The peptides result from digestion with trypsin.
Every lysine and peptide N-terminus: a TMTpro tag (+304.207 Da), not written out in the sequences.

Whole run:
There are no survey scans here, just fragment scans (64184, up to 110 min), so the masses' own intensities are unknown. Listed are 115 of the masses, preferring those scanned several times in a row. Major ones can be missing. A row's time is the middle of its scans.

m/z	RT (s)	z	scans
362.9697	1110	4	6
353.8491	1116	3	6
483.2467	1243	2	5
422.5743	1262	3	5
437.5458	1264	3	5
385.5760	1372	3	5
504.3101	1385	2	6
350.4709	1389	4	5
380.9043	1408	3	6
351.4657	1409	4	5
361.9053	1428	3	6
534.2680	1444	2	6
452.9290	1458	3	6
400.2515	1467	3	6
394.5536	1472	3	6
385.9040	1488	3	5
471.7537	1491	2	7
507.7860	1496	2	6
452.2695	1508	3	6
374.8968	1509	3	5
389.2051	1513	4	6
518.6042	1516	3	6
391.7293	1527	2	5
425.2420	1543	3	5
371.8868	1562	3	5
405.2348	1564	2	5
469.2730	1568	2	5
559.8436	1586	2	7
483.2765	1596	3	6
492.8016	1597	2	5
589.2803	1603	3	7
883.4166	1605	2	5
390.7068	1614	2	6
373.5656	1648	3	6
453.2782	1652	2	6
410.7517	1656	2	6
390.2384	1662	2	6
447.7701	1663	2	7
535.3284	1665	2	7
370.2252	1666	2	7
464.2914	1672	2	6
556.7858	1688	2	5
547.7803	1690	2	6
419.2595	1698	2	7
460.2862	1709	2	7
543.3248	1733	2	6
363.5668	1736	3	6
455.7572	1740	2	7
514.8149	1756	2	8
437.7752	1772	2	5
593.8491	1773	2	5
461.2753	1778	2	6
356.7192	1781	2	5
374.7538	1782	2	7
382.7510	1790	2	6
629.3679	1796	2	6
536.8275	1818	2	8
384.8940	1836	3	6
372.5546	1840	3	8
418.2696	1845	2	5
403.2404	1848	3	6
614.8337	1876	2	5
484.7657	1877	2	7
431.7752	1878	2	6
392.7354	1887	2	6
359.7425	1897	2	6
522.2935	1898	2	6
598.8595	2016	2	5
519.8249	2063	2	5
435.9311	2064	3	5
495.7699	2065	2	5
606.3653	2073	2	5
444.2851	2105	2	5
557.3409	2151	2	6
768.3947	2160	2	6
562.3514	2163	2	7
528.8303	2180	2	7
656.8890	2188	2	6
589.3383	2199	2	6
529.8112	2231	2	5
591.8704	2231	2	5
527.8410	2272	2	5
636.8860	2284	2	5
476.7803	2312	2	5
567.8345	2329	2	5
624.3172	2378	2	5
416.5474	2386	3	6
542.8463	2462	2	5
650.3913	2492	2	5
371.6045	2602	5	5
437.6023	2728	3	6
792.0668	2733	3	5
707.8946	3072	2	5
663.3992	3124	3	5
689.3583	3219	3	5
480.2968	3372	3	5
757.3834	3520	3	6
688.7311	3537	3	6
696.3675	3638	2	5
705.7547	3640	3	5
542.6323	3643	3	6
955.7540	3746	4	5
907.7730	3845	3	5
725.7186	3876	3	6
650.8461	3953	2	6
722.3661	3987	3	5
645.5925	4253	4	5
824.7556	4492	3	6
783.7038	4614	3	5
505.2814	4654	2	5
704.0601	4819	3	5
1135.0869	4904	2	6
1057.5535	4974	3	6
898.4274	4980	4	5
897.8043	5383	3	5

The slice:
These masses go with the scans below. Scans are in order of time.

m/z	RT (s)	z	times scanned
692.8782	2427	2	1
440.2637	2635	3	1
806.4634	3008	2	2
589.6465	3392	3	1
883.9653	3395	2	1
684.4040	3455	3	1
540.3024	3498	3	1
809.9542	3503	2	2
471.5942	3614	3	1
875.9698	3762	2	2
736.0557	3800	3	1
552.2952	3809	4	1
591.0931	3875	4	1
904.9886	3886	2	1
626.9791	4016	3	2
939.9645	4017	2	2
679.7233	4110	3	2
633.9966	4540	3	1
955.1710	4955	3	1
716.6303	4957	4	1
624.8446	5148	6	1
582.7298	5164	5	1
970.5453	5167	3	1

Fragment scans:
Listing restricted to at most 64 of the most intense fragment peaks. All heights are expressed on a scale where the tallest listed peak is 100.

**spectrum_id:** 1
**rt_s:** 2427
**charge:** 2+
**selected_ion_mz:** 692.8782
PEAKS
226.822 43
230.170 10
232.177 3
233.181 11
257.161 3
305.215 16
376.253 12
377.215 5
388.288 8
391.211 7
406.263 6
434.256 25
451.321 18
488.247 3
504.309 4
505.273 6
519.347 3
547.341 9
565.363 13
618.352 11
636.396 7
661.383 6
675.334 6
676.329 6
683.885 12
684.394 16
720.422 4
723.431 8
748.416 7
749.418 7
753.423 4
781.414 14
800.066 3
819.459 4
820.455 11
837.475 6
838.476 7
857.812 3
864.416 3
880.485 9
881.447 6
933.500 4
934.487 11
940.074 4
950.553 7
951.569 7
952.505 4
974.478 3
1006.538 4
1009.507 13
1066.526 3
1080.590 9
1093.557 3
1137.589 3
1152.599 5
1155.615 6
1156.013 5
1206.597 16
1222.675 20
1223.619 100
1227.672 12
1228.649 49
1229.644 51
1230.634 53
Possible identities: {"AQNYVGSSVR": "90%"}
Fragment annotation: 305.215 is intact tag, 781.414 is b4, 1009.507 is y9, 376.253 is b1, 618.352 is b3, 880.485 is b5, 881.447 is y8, 505.273 is y5, 753.423 is a4, 504.309 is b2, 1093.557 is b8-H2O, 488.247 is y5-NH3, 864.416 is y8-NH3, 257.161 is y2-NH3
Likely interfering peptide: ELNSANK [z=2] - 451.321 is y1, 547.341 is b2, 565.363 is y2, 636.396 is y3, 661.383 is b3, 723.431 is y4, 748.416 is b4, 837.475 is y5, 933.500 is b6, 950.553 is y6

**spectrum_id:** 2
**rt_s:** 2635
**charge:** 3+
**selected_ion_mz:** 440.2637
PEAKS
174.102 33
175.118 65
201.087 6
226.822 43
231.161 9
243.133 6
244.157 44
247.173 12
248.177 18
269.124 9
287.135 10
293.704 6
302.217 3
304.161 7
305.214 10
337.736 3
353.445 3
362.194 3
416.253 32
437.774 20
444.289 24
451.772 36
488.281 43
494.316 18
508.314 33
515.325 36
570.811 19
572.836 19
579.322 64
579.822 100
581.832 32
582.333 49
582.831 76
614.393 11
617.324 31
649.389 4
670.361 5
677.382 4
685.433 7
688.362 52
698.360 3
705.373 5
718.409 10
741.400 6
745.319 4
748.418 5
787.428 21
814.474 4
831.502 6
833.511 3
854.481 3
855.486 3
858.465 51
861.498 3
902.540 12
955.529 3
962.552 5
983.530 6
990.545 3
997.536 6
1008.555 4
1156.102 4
Possible identities: {"RAVAEALER": "99%"}
Fragment annotation: 175.118 is y1, 688.362 is y6, 858.465 is y8, 488.281 is y4, 451.772 is b6²⁺, 515.325 is b2-NH3, 508.314 is b7²⁺, 416.253 is b5²⁺, 617.324 is y5, 787.428 is y7, 572.836 is b8²⁺, 902.540 is b6, 614.393 is b3-NH3, 305.214 is intact tag, 287.135 is y2-NH3, 231.161 is b1²⁺, 304.161 is y2, 685.433 is b4-NH3, 201.087 is AE internal, 831.502 is b5, 243.133 is LE internal, 814.474 is b5-NH3

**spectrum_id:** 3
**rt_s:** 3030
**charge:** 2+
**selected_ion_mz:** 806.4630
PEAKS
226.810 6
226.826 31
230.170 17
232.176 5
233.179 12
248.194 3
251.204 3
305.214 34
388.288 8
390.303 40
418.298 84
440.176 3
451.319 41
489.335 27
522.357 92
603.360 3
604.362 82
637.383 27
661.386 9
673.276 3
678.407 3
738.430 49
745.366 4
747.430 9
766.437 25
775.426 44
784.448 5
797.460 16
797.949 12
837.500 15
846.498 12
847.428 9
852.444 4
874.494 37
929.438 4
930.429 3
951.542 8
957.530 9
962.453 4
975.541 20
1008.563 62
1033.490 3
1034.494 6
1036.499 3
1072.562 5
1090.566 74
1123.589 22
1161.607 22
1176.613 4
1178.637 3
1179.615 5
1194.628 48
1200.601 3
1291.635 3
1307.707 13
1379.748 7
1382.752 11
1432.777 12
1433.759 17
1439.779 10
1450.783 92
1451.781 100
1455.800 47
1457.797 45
Possible identities: {"IADGNVTDAK": "99%"}
Fragment annotation: 522.357 is y2, 418.298 is b1, 604.362 is b3, 1090.566 is b8, 1008.563 is y7, 738.430 is y4, 1194.628 is y9, 775.426 is b5, 451.319 is y1, 390.303 is a1, 874.494 is b6, 305.214 is intact tag, 489.335 is b2, 637.383 is y3, 1161.607 is b9, 1123.589 is y8, 975.541 is b7, 797.460 is p-H2O²⁺, 837.500 is y5, 797.949 is p-NH3²⁺, 846.498 is a6, 957.530 is b7-H2O, 661.386 is b4, 747.430 is a5, 951.542 is y6, 1072.562 is b8-H2O, 1176.613 is y9-H2O

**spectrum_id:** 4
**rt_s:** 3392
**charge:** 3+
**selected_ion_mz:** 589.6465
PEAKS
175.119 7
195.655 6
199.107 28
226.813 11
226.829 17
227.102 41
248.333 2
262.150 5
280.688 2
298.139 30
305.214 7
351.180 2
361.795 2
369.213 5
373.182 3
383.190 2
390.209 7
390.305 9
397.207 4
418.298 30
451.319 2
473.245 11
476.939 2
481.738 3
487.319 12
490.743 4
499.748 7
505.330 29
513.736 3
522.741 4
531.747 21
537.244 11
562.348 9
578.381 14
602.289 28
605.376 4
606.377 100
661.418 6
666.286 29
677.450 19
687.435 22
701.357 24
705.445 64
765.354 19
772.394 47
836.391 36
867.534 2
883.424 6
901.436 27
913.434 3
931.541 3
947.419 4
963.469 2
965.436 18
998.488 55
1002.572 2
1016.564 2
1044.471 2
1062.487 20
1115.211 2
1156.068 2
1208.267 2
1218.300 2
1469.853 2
Possible identities: {"ISTVPEAVEM[Oxidation]QSR": "99%"}
Fragment annotation: 606.377 is b3, 705.445 is b4, 998.488 is y9-CH4SO, 772.394 is y7-CH4SO, 227.102 is PE internal, 836.391 is y7, 298.139 is PEA internal, 418.298 is b1, 505.330 is b2, 666.286 is y5, 199.107 is PE-CO internal, 602.289 is y5-CH4SO, 901.436 is y8-CH4SO, 701.357 is y6-CH4SO, 687.435 is b4-H2O, 531.747 is y9²⁺, 1062.487 is y9, 677.450 is a4, 765.354 is y6, 965.436 is y8, 578.381 is a3, 487.319 is b2-H2O, 537.244 is y4, 473.245 is y4-CH4SO, 390.305 is a1, 390.209 is y3, 499.748 is y9-CH4SO²⁺, 305.214 is intact tag, 175.119 is y1, 262.150 is y2, 397.207 is VPEA internal, 947.419 is y8-H2O, 522.741 is y9-H2O²⁺, 931.541 is b6, 373.182 is y3-NH3, 1044.471 is y9-H2O, 1002.572 is b7

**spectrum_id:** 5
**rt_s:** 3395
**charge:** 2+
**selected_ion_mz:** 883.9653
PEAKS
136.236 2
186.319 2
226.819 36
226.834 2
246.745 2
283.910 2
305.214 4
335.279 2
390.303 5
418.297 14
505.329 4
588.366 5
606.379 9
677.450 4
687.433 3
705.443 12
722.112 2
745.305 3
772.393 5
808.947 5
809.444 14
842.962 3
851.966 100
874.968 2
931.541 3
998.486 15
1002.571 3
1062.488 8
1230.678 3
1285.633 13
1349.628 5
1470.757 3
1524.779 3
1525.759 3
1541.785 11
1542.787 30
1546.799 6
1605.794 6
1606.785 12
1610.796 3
The same neutral mass as scan 4, in a different charge state and at about the same time. Shared peaks include scan 4's b1, b2, b3, b4, b6, b7 and y9.
Possible identities: {"ISTVPEAVEM[Oxidation]QSR": "99%"}
Fragment annotation: 851.966 is p-CH4SO²⁺, 998.486 is y9-CH4SO, 418.297 is b1, 1285.633 is y12-CH4SO, 705.443 is b4, 606.379 is b3, 1062.488 is y9, 1349.628 is y12, 772.393 is y7-CH4SO, 390.303 is a1, 588.366 is b3-H2O, 505.329 is b2, 677.450 is a4, 305.214 is intact tag, 931.541 is b6, 687.433 is b4-H2O, 1002.571 is b7, 1230.678 is b9, 874.968 is p-H2O²⁺

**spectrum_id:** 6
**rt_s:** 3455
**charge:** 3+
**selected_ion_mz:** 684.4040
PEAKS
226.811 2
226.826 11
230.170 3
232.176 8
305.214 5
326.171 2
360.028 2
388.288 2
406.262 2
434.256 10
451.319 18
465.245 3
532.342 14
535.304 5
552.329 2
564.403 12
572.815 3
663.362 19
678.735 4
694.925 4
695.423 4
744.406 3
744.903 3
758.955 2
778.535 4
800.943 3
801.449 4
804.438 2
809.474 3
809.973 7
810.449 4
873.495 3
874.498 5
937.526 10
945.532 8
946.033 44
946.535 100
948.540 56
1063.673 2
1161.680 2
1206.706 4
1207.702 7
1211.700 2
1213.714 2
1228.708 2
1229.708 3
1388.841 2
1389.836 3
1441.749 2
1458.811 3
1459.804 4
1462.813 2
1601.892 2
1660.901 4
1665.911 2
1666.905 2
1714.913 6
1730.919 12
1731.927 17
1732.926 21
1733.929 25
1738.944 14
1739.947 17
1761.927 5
Possible identities: {"ETQPIDRETLLK": "99%"}
Fragment annotation: 663.362 is b3, 451.319 is y1, 532.342 is y6²⁺, 564.403 is y2, 434.256 is b1, 535.304 is b2, 305.214 is intact tag, 778.535 is y4, 695.423 is y9²⁺ iso1, 678.735 is p-NH3³⁺, 694.925 is y9²⁺, 801.449 is b11²⁺ iso1, 572.815 is b7²⁺, 873.495 is b5, 800.943 is b11²⁺, 744.903 is b10²⁺ iso1, 1389.836 is y9 iso1, 809.474 is y11²⁺, 744.406 is b10²⁺, 1063.673 is y6, 326.171 is PID internal, 1388.841 is y9, 406.262 is a1, 758.955 is y10²⁺, 1161.680 is y7-NH3

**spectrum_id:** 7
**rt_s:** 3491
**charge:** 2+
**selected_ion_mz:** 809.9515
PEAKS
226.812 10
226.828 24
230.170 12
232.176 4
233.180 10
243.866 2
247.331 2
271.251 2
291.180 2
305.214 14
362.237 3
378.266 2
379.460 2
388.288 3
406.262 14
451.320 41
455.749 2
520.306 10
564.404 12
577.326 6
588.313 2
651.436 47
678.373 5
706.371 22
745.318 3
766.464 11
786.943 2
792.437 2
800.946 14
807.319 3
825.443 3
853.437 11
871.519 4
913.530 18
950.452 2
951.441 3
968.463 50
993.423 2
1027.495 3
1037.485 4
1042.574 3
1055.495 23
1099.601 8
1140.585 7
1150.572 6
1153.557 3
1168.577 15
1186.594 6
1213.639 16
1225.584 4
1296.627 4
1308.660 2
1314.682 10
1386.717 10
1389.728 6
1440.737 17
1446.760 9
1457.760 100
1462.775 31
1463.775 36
Possible identities: {"TNGEFDSLK": "99%"}
Fragment annotation: 968.463 is b6, 651.436 is y3, 451.320 is y1, 1055.495 is b7, 706.371 is b4, 913.530 is y5, 1213.639 is y8, 1168.577 is b8, 800.946 is p-H2O²⁺, 406.262 is b1, 305.214 is intact tag, 564.404 is y2, 853.437 is b5, 766.464 is y4, 520.306 is b2, 1099.601 is y7, 1140.585 is a8, 577.326 is b3, 1150.572 is b8-H2O, 678.373 is a4, 1037.485 is b7-H2O, 951.441 is b6-NH3, 1042.574 is y6, 1027.495 is a7, 825.443 is a5, 950.452 is b6-H2O, 378.266 is a1

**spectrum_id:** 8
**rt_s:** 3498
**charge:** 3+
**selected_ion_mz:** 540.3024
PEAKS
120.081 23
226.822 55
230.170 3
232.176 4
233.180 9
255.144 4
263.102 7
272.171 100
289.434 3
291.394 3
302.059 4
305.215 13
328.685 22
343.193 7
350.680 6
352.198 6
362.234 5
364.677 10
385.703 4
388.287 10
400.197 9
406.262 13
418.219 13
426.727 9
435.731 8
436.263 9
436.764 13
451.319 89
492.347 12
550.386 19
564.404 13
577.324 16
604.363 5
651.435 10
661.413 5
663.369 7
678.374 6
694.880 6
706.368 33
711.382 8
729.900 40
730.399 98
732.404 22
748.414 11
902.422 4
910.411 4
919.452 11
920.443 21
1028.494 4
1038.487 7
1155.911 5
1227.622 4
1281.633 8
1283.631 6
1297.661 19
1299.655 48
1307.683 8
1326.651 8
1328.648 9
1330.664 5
Same neutral mass as scan 7, in a different charge state and at about the same time. Shared peaks include that scan's b1, b3, b4, y1, y2 and y3.
Possible identities: {"TNGEFDSLK": "99%"}
Fragment annotation: 451.319 is y1, 706.368 is b4, 120.081 is imm(F), 577.324 is b3, 564.404 is y2, 305.215 is intact tag, 406.262 is b1, 651.435 is y3, 678.374 is a4

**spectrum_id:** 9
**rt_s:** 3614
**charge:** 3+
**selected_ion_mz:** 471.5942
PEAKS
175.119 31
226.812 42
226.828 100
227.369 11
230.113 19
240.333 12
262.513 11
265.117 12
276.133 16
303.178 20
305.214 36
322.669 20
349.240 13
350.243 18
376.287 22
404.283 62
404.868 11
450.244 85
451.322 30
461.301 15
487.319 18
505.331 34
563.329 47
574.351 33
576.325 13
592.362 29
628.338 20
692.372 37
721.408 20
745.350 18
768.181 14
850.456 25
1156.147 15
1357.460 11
Possible identities: {"VTSEELFQR": "99%"}
Fragment annotation: 450.244 is y3, 404.283 is b1, 563.329 is y4, 692.372 is y5, 305.214 is intact tag, 505.331 is b2, 574.351 is b3-H2O, 175.119 is y1, 592.362 is b3, 850.456 is b5, 376.287 is a1, 721.408 is b4, 303.178 is y2, 487.319 is b2-H2O, 276.133 is FQ internal

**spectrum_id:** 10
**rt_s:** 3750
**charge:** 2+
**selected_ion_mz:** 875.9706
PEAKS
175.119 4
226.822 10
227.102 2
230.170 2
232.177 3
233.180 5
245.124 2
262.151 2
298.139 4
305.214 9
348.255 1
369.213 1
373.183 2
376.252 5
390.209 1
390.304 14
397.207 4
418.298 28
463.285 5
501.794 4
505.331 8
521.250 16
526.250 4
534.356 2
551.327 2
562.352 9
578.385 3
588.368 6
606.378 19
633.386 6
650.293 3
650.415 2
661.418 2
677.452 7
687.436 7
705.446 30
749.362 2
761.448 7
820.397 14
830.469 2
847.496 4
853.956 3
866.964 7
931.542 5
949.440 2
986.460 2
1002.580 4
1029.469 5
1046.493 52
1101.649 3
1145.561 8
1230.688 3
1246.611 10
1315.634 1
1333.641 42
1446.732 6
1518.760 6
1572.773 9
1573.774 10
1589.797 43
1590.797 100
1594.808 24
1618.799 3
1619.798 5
Relative to scan 5, this peptide measures about 15.99 Da lighter. Shared peaks include that scan's b1, b2, b3, b4, b6, b7 and b9. Moved by the same mass: that scan's y9 to 1046.493, y12 to 1333.641.
Possible identities: {"ISTVPEAVEMQSR": "99%"}
Fragment annotation: 1046.493 is y9, 1333.641 is y12, 705.446 is b4, 418.298 is b1, 606.378 is b3, 521.250 is y4, 390.304 is a1, 820.397 is y7, 1246.611 is y11, 305.214 is intact tag, 505.331 is b2, 1145.561 is y10, 677.452 is a4, 687.436 is b4-H2O, 866.964 is p-H2O²⁺, 588.368 is b3-H2O, 1029.469 is y9-NH3, 931.542 is b6, 298.139 is PEA internal, 175.119 is y1, 1002.580 is b7, 526.250 is PEAVE internal, 397.207 is VPEA internal, 1230.688 is b9, 650.293 is y5, 578.385 is a3, 1101.649 is b8, 749.362 is y6, 373.183 is y3-NH3, 227.102 is PE internal, 949.440 is y8, 262.151 is y2, 245.124 is y2-NH3, 390.209 is y3, 1315.634 is y12-H2O

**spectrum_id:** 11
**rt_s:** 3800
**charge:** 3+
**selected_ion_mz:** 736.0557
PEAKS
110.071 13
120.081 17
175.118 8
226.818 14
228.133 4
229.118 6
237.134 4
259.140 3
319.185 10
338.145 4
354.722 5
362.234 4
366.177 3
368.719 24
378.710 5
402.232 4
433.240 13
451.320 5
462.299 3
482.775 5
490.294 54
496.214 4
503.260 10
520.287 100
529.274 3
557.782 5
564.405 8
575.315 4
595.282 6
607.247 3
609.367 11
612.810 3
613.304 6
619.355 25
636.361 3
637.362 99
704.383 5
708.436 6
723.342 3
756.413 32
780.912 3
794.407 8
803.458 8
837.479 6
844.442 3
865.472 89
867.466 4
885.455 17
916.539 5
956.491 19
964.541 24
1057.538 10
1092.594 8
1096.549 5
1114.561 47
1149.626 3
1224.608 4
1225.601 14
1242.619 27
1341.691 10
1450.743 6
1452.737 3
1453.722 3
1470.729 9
Possible identities: {"GQFVEVQGTAEHVPFTR": "99%"}
Fragment annotation: 520.287 is y4, 637.362 is b3, 865.472 is b5, 490.294 is b2, 1114.561 is y10, 756.413 is y6, 1242.619 is y11, 619.355 is y5, 964.541 is b6, 956.491 is y8, 885.455 is y7, 120.081 is imm(F), 1225.601 is y11-NH3, 110.071 is imm(H), 609.367 is a3, 1341.691 is y12, 1057.538 is y9, 503.260 is y4-NH3, 1470.729 is y13, 794.407 is b12²⁺, 1092.594 is b7, 175.118 is y1, 613.304 is y11-NH3²⁺, 1450.743 is b11, 837.479 is a5, 229.118 is VE internal, 557.782 is y10²⁺, 378.710 is y6²⁺, 1096.549 is y10-H2O, 237.134 is HV internal, 338.145 is AEH internal, 362.234 is b1, 228.133 is VQ internal, 1224.608 is y11-H2O, 259.140 is y2-NH3, 462.299 is a2, 612.810 is y11-H2O²⁺, 529.274 is y9²⁺, 366.177 is EHV internal, 1149.626 is b8

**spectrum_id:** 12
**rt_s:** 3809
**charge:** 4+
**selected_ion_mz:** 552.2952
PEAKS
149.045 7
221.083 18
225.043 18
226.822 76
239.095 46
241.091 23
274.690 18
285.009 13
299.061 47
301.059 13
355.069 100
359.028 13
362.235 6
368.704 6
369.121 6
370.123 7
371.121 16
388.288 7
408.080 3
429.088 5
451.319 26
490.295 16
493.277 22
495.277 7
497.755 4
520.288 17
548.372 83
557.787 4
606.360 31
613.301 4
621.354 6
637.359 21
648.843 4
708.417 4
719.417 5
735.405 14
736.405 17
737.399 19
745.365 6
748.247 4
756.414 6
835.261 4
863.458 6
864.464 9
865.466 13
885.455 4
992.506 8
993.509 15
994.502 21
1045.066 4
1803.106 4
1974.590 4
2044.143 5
The same neutral mass as scan 11, in a different charge state and at about the same time. The peaks in common include that scan's b1, b2, b3, b5, y4, y6, y7 and y10²⁺.
Possible identities: {"GQFVEVQGTAEHVPFTR": "90%"}
Fragment annotation: 637.359 is b3, 520.288 is y4, 490.295 is b2, 865.466 is b5, 756.414 is y6, 362.235 is b1, 613.301 is y11-NH3²⁺, 885.455 is y7, 557.787 is y10²⁺

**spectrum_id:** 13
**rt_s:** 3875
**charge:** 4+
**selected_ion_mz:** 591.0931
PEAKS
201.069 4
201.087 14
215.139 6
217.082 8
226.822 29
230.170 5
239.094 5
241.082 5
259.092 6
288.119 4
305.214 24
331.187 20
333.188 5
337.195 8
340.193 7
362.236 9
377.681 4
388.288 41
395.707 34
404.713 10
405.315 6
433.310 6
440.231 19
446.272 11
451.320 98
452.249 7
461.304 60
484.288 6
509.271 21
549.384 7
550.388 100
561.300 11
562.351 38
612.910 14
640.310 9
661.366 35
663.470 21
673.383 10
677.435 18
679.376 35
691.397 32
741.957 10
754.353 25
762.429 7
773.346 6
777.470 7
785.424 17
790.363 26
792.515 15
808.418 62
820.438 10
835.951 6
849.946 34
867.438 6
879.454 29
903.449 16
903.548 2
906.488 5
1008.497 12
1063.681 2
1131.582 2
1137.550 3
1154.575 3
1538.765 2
Possible identities: {"GVMSEAEEKELVK": "99%"}
Fragment annotation: 550.388 is y2, 451.320 is y1, 808.418 is b5, 461.304 is b2, 562.351 is EK internal, 661.366 is b4-H2O, 679.376 is b4, 849.946 is b10²⁺, 691.397 is EEK internal, 879.454 is b6, 305.214 is intact tag, 663.470 is y3, 677.435 is y6²⁺, 785.424 is b9²⁺, 792.515 is y4, 201.087 is EA internal, 612.910 is y5²⁺, 1008.497 is b7, 673.383 is EEK-H2O internal, 741.957 is y7²⁺, 820.438 is EEKE internal, 362.236 is b1, 217.082 is SE internal, 777.470 is y8²⁺, 762.429 is AEEK internal, 259.092 is EE internal, 433.310 is a2, 241.082 is EE-H2O internal, 906.488 is b11²⁺, 288.119 is SEA internal, 1137.550 is b8
Likely interfering peptide: M[Oxidation]GMNIINDDITGR [z=3] - 333.188 is y3, 446.272 is y4, 509.271 is b2, 561.300 is y5, 640.310 is b3, 754.353 is b4, 790.363 is y7, 867.438 is b5, 903.449 is y8

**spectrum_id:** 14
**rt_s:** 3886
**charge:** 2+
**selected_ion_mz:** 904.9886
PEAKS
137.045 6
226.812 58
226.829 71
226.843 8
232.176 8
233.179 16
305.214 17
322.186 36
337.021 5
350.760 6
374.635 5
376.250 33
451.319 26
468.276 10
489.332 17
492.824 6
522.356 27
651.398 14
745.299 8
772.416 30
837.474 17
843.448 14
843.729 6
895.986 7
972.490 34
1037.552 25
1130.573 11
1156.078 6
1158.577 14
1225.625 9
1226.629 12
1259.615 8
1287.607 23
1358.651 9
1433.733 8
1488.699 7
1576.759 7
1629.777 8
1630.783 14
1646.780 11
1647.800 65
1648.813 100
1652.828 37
Possible identities: {"ALEGD[Dehydrated]AEWEAK": "60%", "ALE[Dehydrated]GDAEWEAK": "30%"}
Positional isomers that this scan does not fully resolve.
Fragment annotation under the best match: 972.490 is b7, 376.250 is b1, 772.416 is b5, 522.356 is y2, 451.319 is y1, 1037.552 is y6, 1287.607 is b9, 489.332 is b2, 837.474 is y4, 305.214 is intact tag, 1158.577 is b8, 651.398 is y3, 843.448 is b6, 1130.573 is a8, 1358.651 is b10, 1433.733 is y10, 1259.615 is a9, 895.986 is p-H2O²⁺

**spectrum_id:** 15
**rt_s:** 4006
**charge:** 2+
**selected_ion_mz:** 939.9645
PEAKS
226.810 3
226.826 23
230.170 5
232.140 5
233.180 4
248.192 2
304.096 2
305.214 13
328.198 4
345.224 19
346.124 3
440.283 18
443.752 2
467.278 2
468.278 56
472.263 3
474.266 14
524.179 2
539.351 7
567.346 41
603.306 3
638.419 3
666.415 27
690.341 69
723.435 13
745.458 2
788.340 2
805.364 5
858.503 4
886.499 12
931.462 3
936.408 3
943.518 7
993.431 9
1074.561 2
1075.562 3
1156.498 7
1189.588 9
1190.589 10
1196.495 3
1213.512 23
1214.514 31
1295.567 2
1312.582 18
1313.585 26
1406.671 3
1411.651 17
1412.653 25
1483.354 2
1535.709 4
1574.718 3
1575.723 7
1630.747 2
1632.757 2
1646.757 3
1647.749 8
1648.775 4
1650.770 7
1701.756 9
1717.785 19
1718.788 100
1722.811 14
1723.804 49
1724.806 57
Possible identities: {"YVVGYGMDSEELGR": "90%", "YVVGYGMDSEEIGR": "5%"}
These differ only by I and L, which have the same mass.
Fragment annotation under the best match: 690.341 is y6, 468.278 is b1, 567.346 is b2, 1214.514 is y11 iso1, 666.415 is b3, 1313.585 is y12 iso1, 1412.653 is y13 iso1, 1213.512 is y11, 345.224 is y3, 440.283 is a1, 1312.582 is y12, 1411.651 is y13, 474.266 is y4, 723.435 is b4, 305.214 is intact tag, 886.499 is b5, 1190.589 is b8 iso1, 993.431 is y9, 1189.588 is b8, 943.518 is b6, 539.351 is a2, 1156.498 is y10, 805.364 is y7, 232.140 is y2, 858.503 is a5, 328.198 is y3-NH3, 603.306 is y5, 936.408 is y8, 638.419 is a3, 346.124 is SEE internal, 1196.495 is y11-NH3, 1074.561 is b7, 788.340 is y7-NH3, 1295.567 is y12-NH3, 304.096 is GMD internal

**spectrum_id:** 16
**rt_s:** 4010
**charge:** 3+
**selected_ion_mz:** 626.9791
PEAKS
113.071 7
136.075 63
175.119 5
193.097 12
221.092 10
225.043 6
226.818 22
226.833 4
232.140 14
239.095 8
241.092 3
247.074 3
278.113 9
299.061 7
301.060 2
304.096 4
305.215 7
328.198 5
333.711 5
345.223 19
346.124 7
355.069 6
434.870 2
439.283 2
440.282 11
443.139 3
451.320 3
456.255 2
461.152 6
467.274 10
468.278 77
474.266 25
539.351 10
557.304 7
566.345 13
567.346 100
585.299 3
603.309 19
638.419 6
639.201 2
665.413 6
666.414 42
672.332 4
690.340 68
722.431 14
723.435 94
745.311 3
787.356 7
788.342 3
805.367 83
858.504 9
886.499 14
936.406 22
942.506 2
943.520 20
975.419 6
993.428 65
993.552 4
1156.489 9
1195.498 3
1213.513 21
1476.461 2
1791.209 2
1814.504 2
Same neutral mass as scan 15, in a different charge state and at about the same time. Shared peaks include scan 15's y4, y5, y6, y7, y8, y9, y10 and y11.
Possible identities: {"YVVGYGMDSEELGR": "90%", "YVVGYGMDSEEIGR": "5%"}
These differ only by I and L, which have the same mass.
Fragment annotation under the best match: 567.346 is b2, 723.435 is b4, 805.367 is y7, 468.278 is b1, 690.340 is y6, 993.428 is y9, 136.075 is imm(Y), 666.414 is b3, 474.266 is y4, 936.406 is y8, 1213.513 is y11, 943.520 is b6, 603.309 is y5, 345.223 is y3, 232.140 is y2, 886.499 is b5, 193.097 is GY-CO internal, 440.282 is a1, 221.092 is GY internal, 539.351 is a2, 1156.489 is y10, 858.504 is a5, 278.113 is GYG internal, 346.124 is SEE internal, 305.215 is intact tag, 787.356 is y7-H2O, 975.419 is y9-H2O, 461.152 is DSEE internal, 638.419 is a3, 328.198 is y3-NH3, 175.119 is y1, 672.332 is y6-H2O, 304.096 is GMD internal, 247.074 is MD internal, 1195.498 is y11-H2O, 788.342 is y7-NH3, 585.299 is y5-H2O, 456.255 is y4-H2O

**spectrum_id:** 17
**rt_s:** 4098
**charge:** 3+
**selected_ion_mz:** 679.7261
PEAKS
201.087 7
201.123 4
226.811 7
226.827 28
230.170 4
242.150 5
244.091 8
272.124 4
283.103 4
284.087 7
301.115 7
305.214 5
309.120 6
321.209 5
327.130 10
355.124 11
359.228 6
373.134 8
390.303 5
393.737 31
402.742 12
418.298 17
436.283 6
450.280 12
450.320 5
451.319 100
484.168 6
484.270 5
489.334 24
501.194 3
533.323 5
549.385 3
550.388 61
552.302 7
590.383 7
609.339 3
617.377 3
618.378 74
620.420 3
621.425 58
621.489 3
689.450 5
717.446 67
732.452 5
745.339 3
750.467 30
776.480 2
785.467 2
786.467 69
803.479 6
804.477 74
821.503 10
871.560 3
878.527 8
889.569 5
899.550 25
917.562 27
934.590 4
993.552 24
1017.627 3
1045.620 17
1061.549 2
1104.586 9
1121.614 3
Possible identities: {"LAEVSLQNGAEAVK": "90%"}
Fragment annotation: 451.319 is y1, 618.378 is b3, 804.477 is b5, 786.467 is b5-H2O, 717.446 is b4, 550.388 is y2, 621.425 is y3, 750.467 is y4, 917.562 is b6, 899.550 is b6-H2O, 489.334 is b2, 418.298 is b1, 1045.620 is b7, 402.742 is y5-NH3²⁺, 821.503 is y5, 878.527 is y6, 590.383 is a3, 552.302 is y8-NH3²⁺, 201.087 is AE internal, 889.569 is a6, 732.452 is y4-H2O, 242.150 is LQ internal, 689.450 is a4, 305.214 is intact tag, 390.303 is a1, 272.124 is AEA internal, 201.123 is SL internal, 1017.627 is a7, 776.480 is a5

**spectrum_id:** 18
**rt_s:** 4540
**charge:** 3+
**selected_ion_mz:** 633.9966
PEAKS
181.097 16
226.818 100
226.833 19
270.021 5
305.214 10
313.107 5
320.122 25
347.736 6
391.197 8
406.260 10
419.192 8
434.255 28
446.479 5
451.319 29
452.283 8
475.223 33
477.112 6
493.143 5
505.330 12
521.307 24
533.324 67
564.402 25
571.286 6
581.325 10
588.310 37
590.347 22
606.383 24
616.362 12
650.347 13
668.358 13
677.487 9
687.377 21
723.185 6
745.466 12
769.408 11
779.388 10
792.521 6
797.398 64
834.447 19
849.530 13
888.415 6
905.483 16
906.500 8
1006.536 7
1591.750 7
Possible identities: {"FESEPTAFVLGNER": "99%"}
Fragment annotation: 797.398 is b4, 588.310 is y5, 475.223 is y4, 687.377 is y6, 834.447 is y7, 905.483 is y8, 668.358 is b3, 650.347 is b3-H2O, 769.408 is a4, 779.388 is b4-H2O, 581.325 is b2, 305.214 is intact tag, 452.283 is b1, 1006.536 is y9, 571.286 is y5-NH3

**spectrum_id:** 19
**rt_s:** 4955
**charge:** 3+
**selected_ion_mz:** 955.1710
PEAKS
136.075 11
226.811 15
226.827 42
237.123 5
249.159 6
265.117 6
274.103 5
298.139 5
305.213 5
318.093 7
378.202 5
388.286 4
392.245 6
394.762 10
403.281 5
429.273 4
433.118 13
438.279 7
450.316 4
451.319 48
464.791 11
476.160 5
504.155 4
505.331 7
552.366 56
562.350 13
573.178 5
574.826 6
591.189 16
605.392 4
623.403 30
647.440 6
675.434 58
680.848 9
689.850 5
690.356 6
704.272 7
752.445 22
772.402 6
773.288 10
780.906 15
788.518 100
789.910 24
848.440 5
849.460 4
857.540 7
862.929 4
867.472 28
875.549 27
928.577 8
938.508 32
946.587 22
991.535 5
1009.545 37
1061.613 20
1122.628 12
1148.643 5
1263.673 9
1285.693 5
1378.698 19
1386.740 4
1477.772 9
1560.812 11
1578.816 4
Possible identities: {"SLGLISADSDDVTYIAADEATK": "99%"}
Fragment annotation: 788.518 is b5, 675.434 is b4, 552.366 is y2, 451.319 is y1, 1009.545 is y7, 938.508 is y6, 623.403 is y3, 867.472 is y5, 875.549 is b6, 946.587 is b7, 752.445 is y4, 1061.613 is b8, 1378.698 is b11, 433.118 is DSDD internal, 562.350 is b3, 1122.628 is y8, 1560.812 is b13-H2O, 136.075 is imm(Y), 1477.772 is b12, 1263.673 is b10, 928.577 is b7-H2O, 857.540 is b6-H2O, 318.093 is DSD internal, 505.331 is b2, 392.245 is b1, 265.117 is TY internal, 647.440 is a4, 1148.643 is b9, 991.535 is y7-H2O, 305.213 is intact tag, 274.103 is SAD internal, 1285.693 is y9, 378.202 is TYI internal, 237.123 is TY-CO internal, 1386.740 is y10, 1578.816 is b13, 605.392 is y3-H2O, 849.460 is y5-H2O

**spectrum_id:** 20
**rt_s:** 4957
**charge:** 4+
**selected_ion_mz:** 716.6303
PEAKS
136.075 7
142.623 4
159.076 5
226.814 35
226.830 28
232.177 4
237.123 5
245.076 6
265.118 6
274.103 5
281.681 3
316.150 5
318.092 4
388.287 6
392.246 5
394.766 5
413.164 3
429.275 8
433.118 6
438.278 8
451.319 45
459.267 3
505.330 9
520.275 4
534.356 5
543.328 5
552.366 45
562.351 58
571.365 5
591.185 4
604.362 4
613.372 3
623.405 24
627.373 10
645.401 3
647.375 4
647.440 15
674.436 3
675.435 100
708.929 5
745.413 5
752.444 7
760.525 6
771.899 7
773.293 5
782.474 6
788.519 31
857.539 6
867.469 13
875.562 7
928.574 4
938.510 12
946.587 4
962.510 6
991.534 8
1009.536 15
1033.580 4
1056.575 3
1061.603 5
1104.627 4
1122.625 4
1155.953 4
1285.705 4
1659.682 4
The same neutral mass as scan 19, in a different charge state and at about the same time. The peaks in common include that scan's b7, y1, y2, y3, y4, y5, y6 and y8.
Possible identities: {"SLGLISADSDDVTYIAADEATK": "99%"}
Fragment annotation: 675.435 is b4, 562.351 is b3, 451.319 is y1, 552.366 is y2, 788.519 is b5, 623.405 is y3, 647.440 is a4, 867.469 is y5, 938.510 is y6, 505.330 is b2, 991.534 is y7-H2O, 752.444 is y4, 136.075 is imm(Y), 857.539 is b6-H2O, 245.076 is DE internal, 265.118 is TY internal, 760.525 is a5, 433.118 is DSDD internal, 392.246 is b1, 237.123 is TY-CO internal, 274.103 is SAD internal, 534.356 is a3, 316.150 is DVT internal, 159.076 is SA internal, 946.587 is b7, 928.574 is b7-H2O, 318.092 is DSD internal, 1122.625 is y8, 1104.627 is y8-H2O

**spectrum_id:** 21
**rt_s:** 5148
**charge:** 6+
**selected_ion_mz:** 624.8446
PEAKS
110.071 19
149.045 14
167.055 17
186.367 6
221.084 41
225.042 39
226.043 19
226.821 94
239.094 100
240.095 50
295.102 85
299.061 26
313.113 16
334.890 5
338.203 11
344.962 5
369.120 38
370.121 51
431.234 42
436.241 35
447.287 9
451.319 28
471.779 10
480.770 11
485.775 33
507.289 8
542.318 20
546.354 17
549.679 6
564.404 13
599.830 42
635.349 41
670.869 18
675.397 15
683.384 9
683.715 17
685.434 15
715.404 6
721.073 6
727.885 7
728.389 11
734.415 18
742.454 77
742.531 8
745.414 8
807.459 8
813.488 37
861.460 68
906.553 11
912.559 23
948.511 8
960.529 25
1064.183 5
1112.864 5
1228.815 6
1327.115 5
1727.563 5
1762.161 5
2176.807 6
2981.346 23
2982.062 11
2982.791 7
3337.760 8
Possible identities: {"AMVQHVIDAANELGAAHVHLVYGHGGDLLK": "99%"}
Fragment annotation: 599.830 is b8²⁺, 635.349 is b9²⁺, 436.241 is b5²⁺, 485.775 is b6²⁺, 451.319 is y1, 960.529 is y15²⁺, 542.318 is b7²⁺, 110.071 is imm(H), 734.415 is b4, 670.869 is b10²⁺, 683.715 is y17³⁺ iso1, 564.404 is y2, 906.553 is y6, 728.389 is b11²⁺ iso1, 683.384 is y17³⁺, 507.289 is b2, 948.511 is b16²⁺, 727.885 is b11²⁺, 721.073 is y18³⁺

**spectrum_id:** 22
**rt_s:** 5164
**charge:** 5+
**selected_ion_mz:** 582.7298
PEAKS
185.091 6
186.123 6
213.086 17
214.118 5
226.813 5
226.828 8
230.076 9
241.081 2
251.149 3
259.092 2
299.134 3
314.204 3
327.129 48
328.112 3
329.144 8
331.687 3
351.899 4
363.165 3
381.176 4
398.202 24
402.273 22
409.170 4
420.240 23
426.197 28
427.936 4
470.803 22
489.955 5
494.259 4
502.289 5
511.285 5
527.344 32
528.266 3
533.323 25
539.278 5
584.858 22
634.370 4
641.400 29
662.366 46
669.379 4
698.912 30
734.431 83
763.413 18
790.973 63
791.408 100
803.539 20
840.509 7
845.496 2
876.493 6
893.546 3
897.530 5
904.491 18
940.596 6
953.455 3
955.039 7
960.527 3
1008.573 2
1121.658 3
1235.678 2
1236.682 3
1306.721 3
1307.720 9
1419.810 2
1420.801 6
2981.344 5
Possible identities: {"DLEEIPDNVIADLDIHPVKR": "99%"}
Fragment annotation: 791.408 is b4, 734.431 is y10²⁺, 790.973 is y11²⁺, 327.129 is PDN internal, 662.366 is b3, 527.344 is y6²⁺, 698.912 is y9²⁺, 641.400 is y8²⁺, 426.197 is PDNV internal, 533.323 is b2, 420.240 is b1, 402.273 is y4²⁺, 584.858 is y7²⁺, 470.803 is y5²⁺, 803.539 is y4, 904.491 is b5, 763.413 is a4, 213.086 is PD internal, 230.076 is DN internal, 329.144 is DNV internal, 840.509 is y12²⁺, 955.039 is y14²⁺, 940.596 is y5, 186.123 is NV-CO internal, 185.091 is PD-CO internal, 876.493 is a5, 489.955 is y10³⁺, 897.530 is y13²⁺, 539.278 is PDNVI internal, 214.118 is NV internal, 427.936 is y8³⁺, 669.379 is y15³⁺, 351.899 is y6³⁺, 634.370 is a3, 314.204 is y5³⁺, 251.149 is IH internal, 1236.682 is y19-H2O²⁺, 241.081 is EE-H2O internal, 259.092 is EE internal

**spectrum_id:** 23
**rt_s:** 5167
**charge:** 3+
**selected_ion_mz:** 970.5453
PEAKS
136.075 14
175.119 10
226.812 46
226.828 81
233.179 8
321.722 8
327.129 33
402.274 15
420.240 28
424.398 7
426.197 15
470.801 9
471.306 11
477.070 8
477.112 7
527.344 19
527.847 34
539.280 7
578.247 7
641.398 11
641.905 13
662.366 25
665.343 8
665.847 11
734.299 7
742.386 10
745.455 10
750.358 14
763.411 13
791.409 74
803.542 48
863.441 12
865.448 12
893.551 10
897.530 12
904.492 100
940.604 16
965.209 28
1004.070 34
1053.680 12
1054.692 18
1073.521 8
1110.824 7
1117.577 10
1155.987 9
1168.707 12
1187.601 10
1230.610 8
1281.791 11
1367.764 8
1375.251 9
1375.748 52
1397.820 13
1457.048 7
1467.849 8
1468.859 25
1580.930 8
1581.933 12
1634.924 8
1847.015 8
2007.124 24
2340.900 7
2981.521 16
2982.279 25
Same neutral mass as scan 22, at another charge and at about the same time. Recurring here: that scan's b5, y4, y4²⁺, y5, y5²⁺, y6²⁺, y8²⁺ and y13²⁺.
Possible identities: {"DLEEIPDNVIADLDIHPVKR": "99%"}
Fragment annotation: 904.492 is b5, 791.409 is b4, 803.542 is y4, 327.129 is PDN internal, 420.240 is b1, 662.366 is b3, 527.344 is y6²⁺, 940.604 is y5, 402.274 is y4²⁺, 426.197 is PDNV internal, 641.905 is y8²⁺ iso1, 763.411 is a4, 1053.680 is y6, 897.530 is y13²⁺, 1581.933 is y11 iso1, 1168.707 is y7, 1281.791 is y8, 641.398 is y8²⁺, 175.119 is y1, 470.801 is y5²⁺, 1230.610 is b8, 1467.849 is y10, 1580.930 is y11, 539.280 is PDNVI internal

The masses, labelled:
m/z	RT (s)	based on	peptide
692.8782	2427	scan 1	AQNYVGSSVR
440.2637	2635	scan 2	RAVAEALER
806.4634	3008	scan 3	IADGNVTDAK
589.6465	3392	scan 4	ISTVPEAVEM[Oxidation]QSR
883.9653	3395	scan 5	ISTVPEAVEM[Oxidation]QSR
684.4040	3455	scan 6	ETQPIDRETLLK
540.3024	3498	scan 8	TNGEFDSLK
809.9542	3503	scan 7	TNGEFDSLK
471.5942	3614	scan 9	VTSEELFQR
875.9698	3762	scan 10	ISTVPEAVEMQSR
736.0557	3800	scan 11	GQFVEVQGTAEHVPFTR
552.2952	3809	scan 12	GQFVEVQGTAEHVPFTR
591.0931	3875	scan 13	GVMSEAEEKELVK
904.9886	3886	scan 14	ALEGD[Dehydrated]AEWEAK (site uncertain)
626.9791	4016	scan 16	YVVGYGMDSEELGR
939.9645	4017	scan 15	YVVGYGMDSEELGR
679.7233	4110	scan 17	LAEVSLQNGAEAVK
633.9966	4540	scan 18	FESEPTAFVLGNER
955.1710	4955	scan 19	SLGLISADSDDVTYIAADEATK
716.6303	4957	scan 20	SLGLISADSDDVTYIAADEATK
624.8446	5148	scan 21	AMVQHVIDAANELGAAHVHLVYGHGGDLLK
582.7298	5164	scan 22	DLEEIPDNVIADLDIHPVKR
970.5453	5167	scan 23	DLEEIPDNVIADLDIHPVKR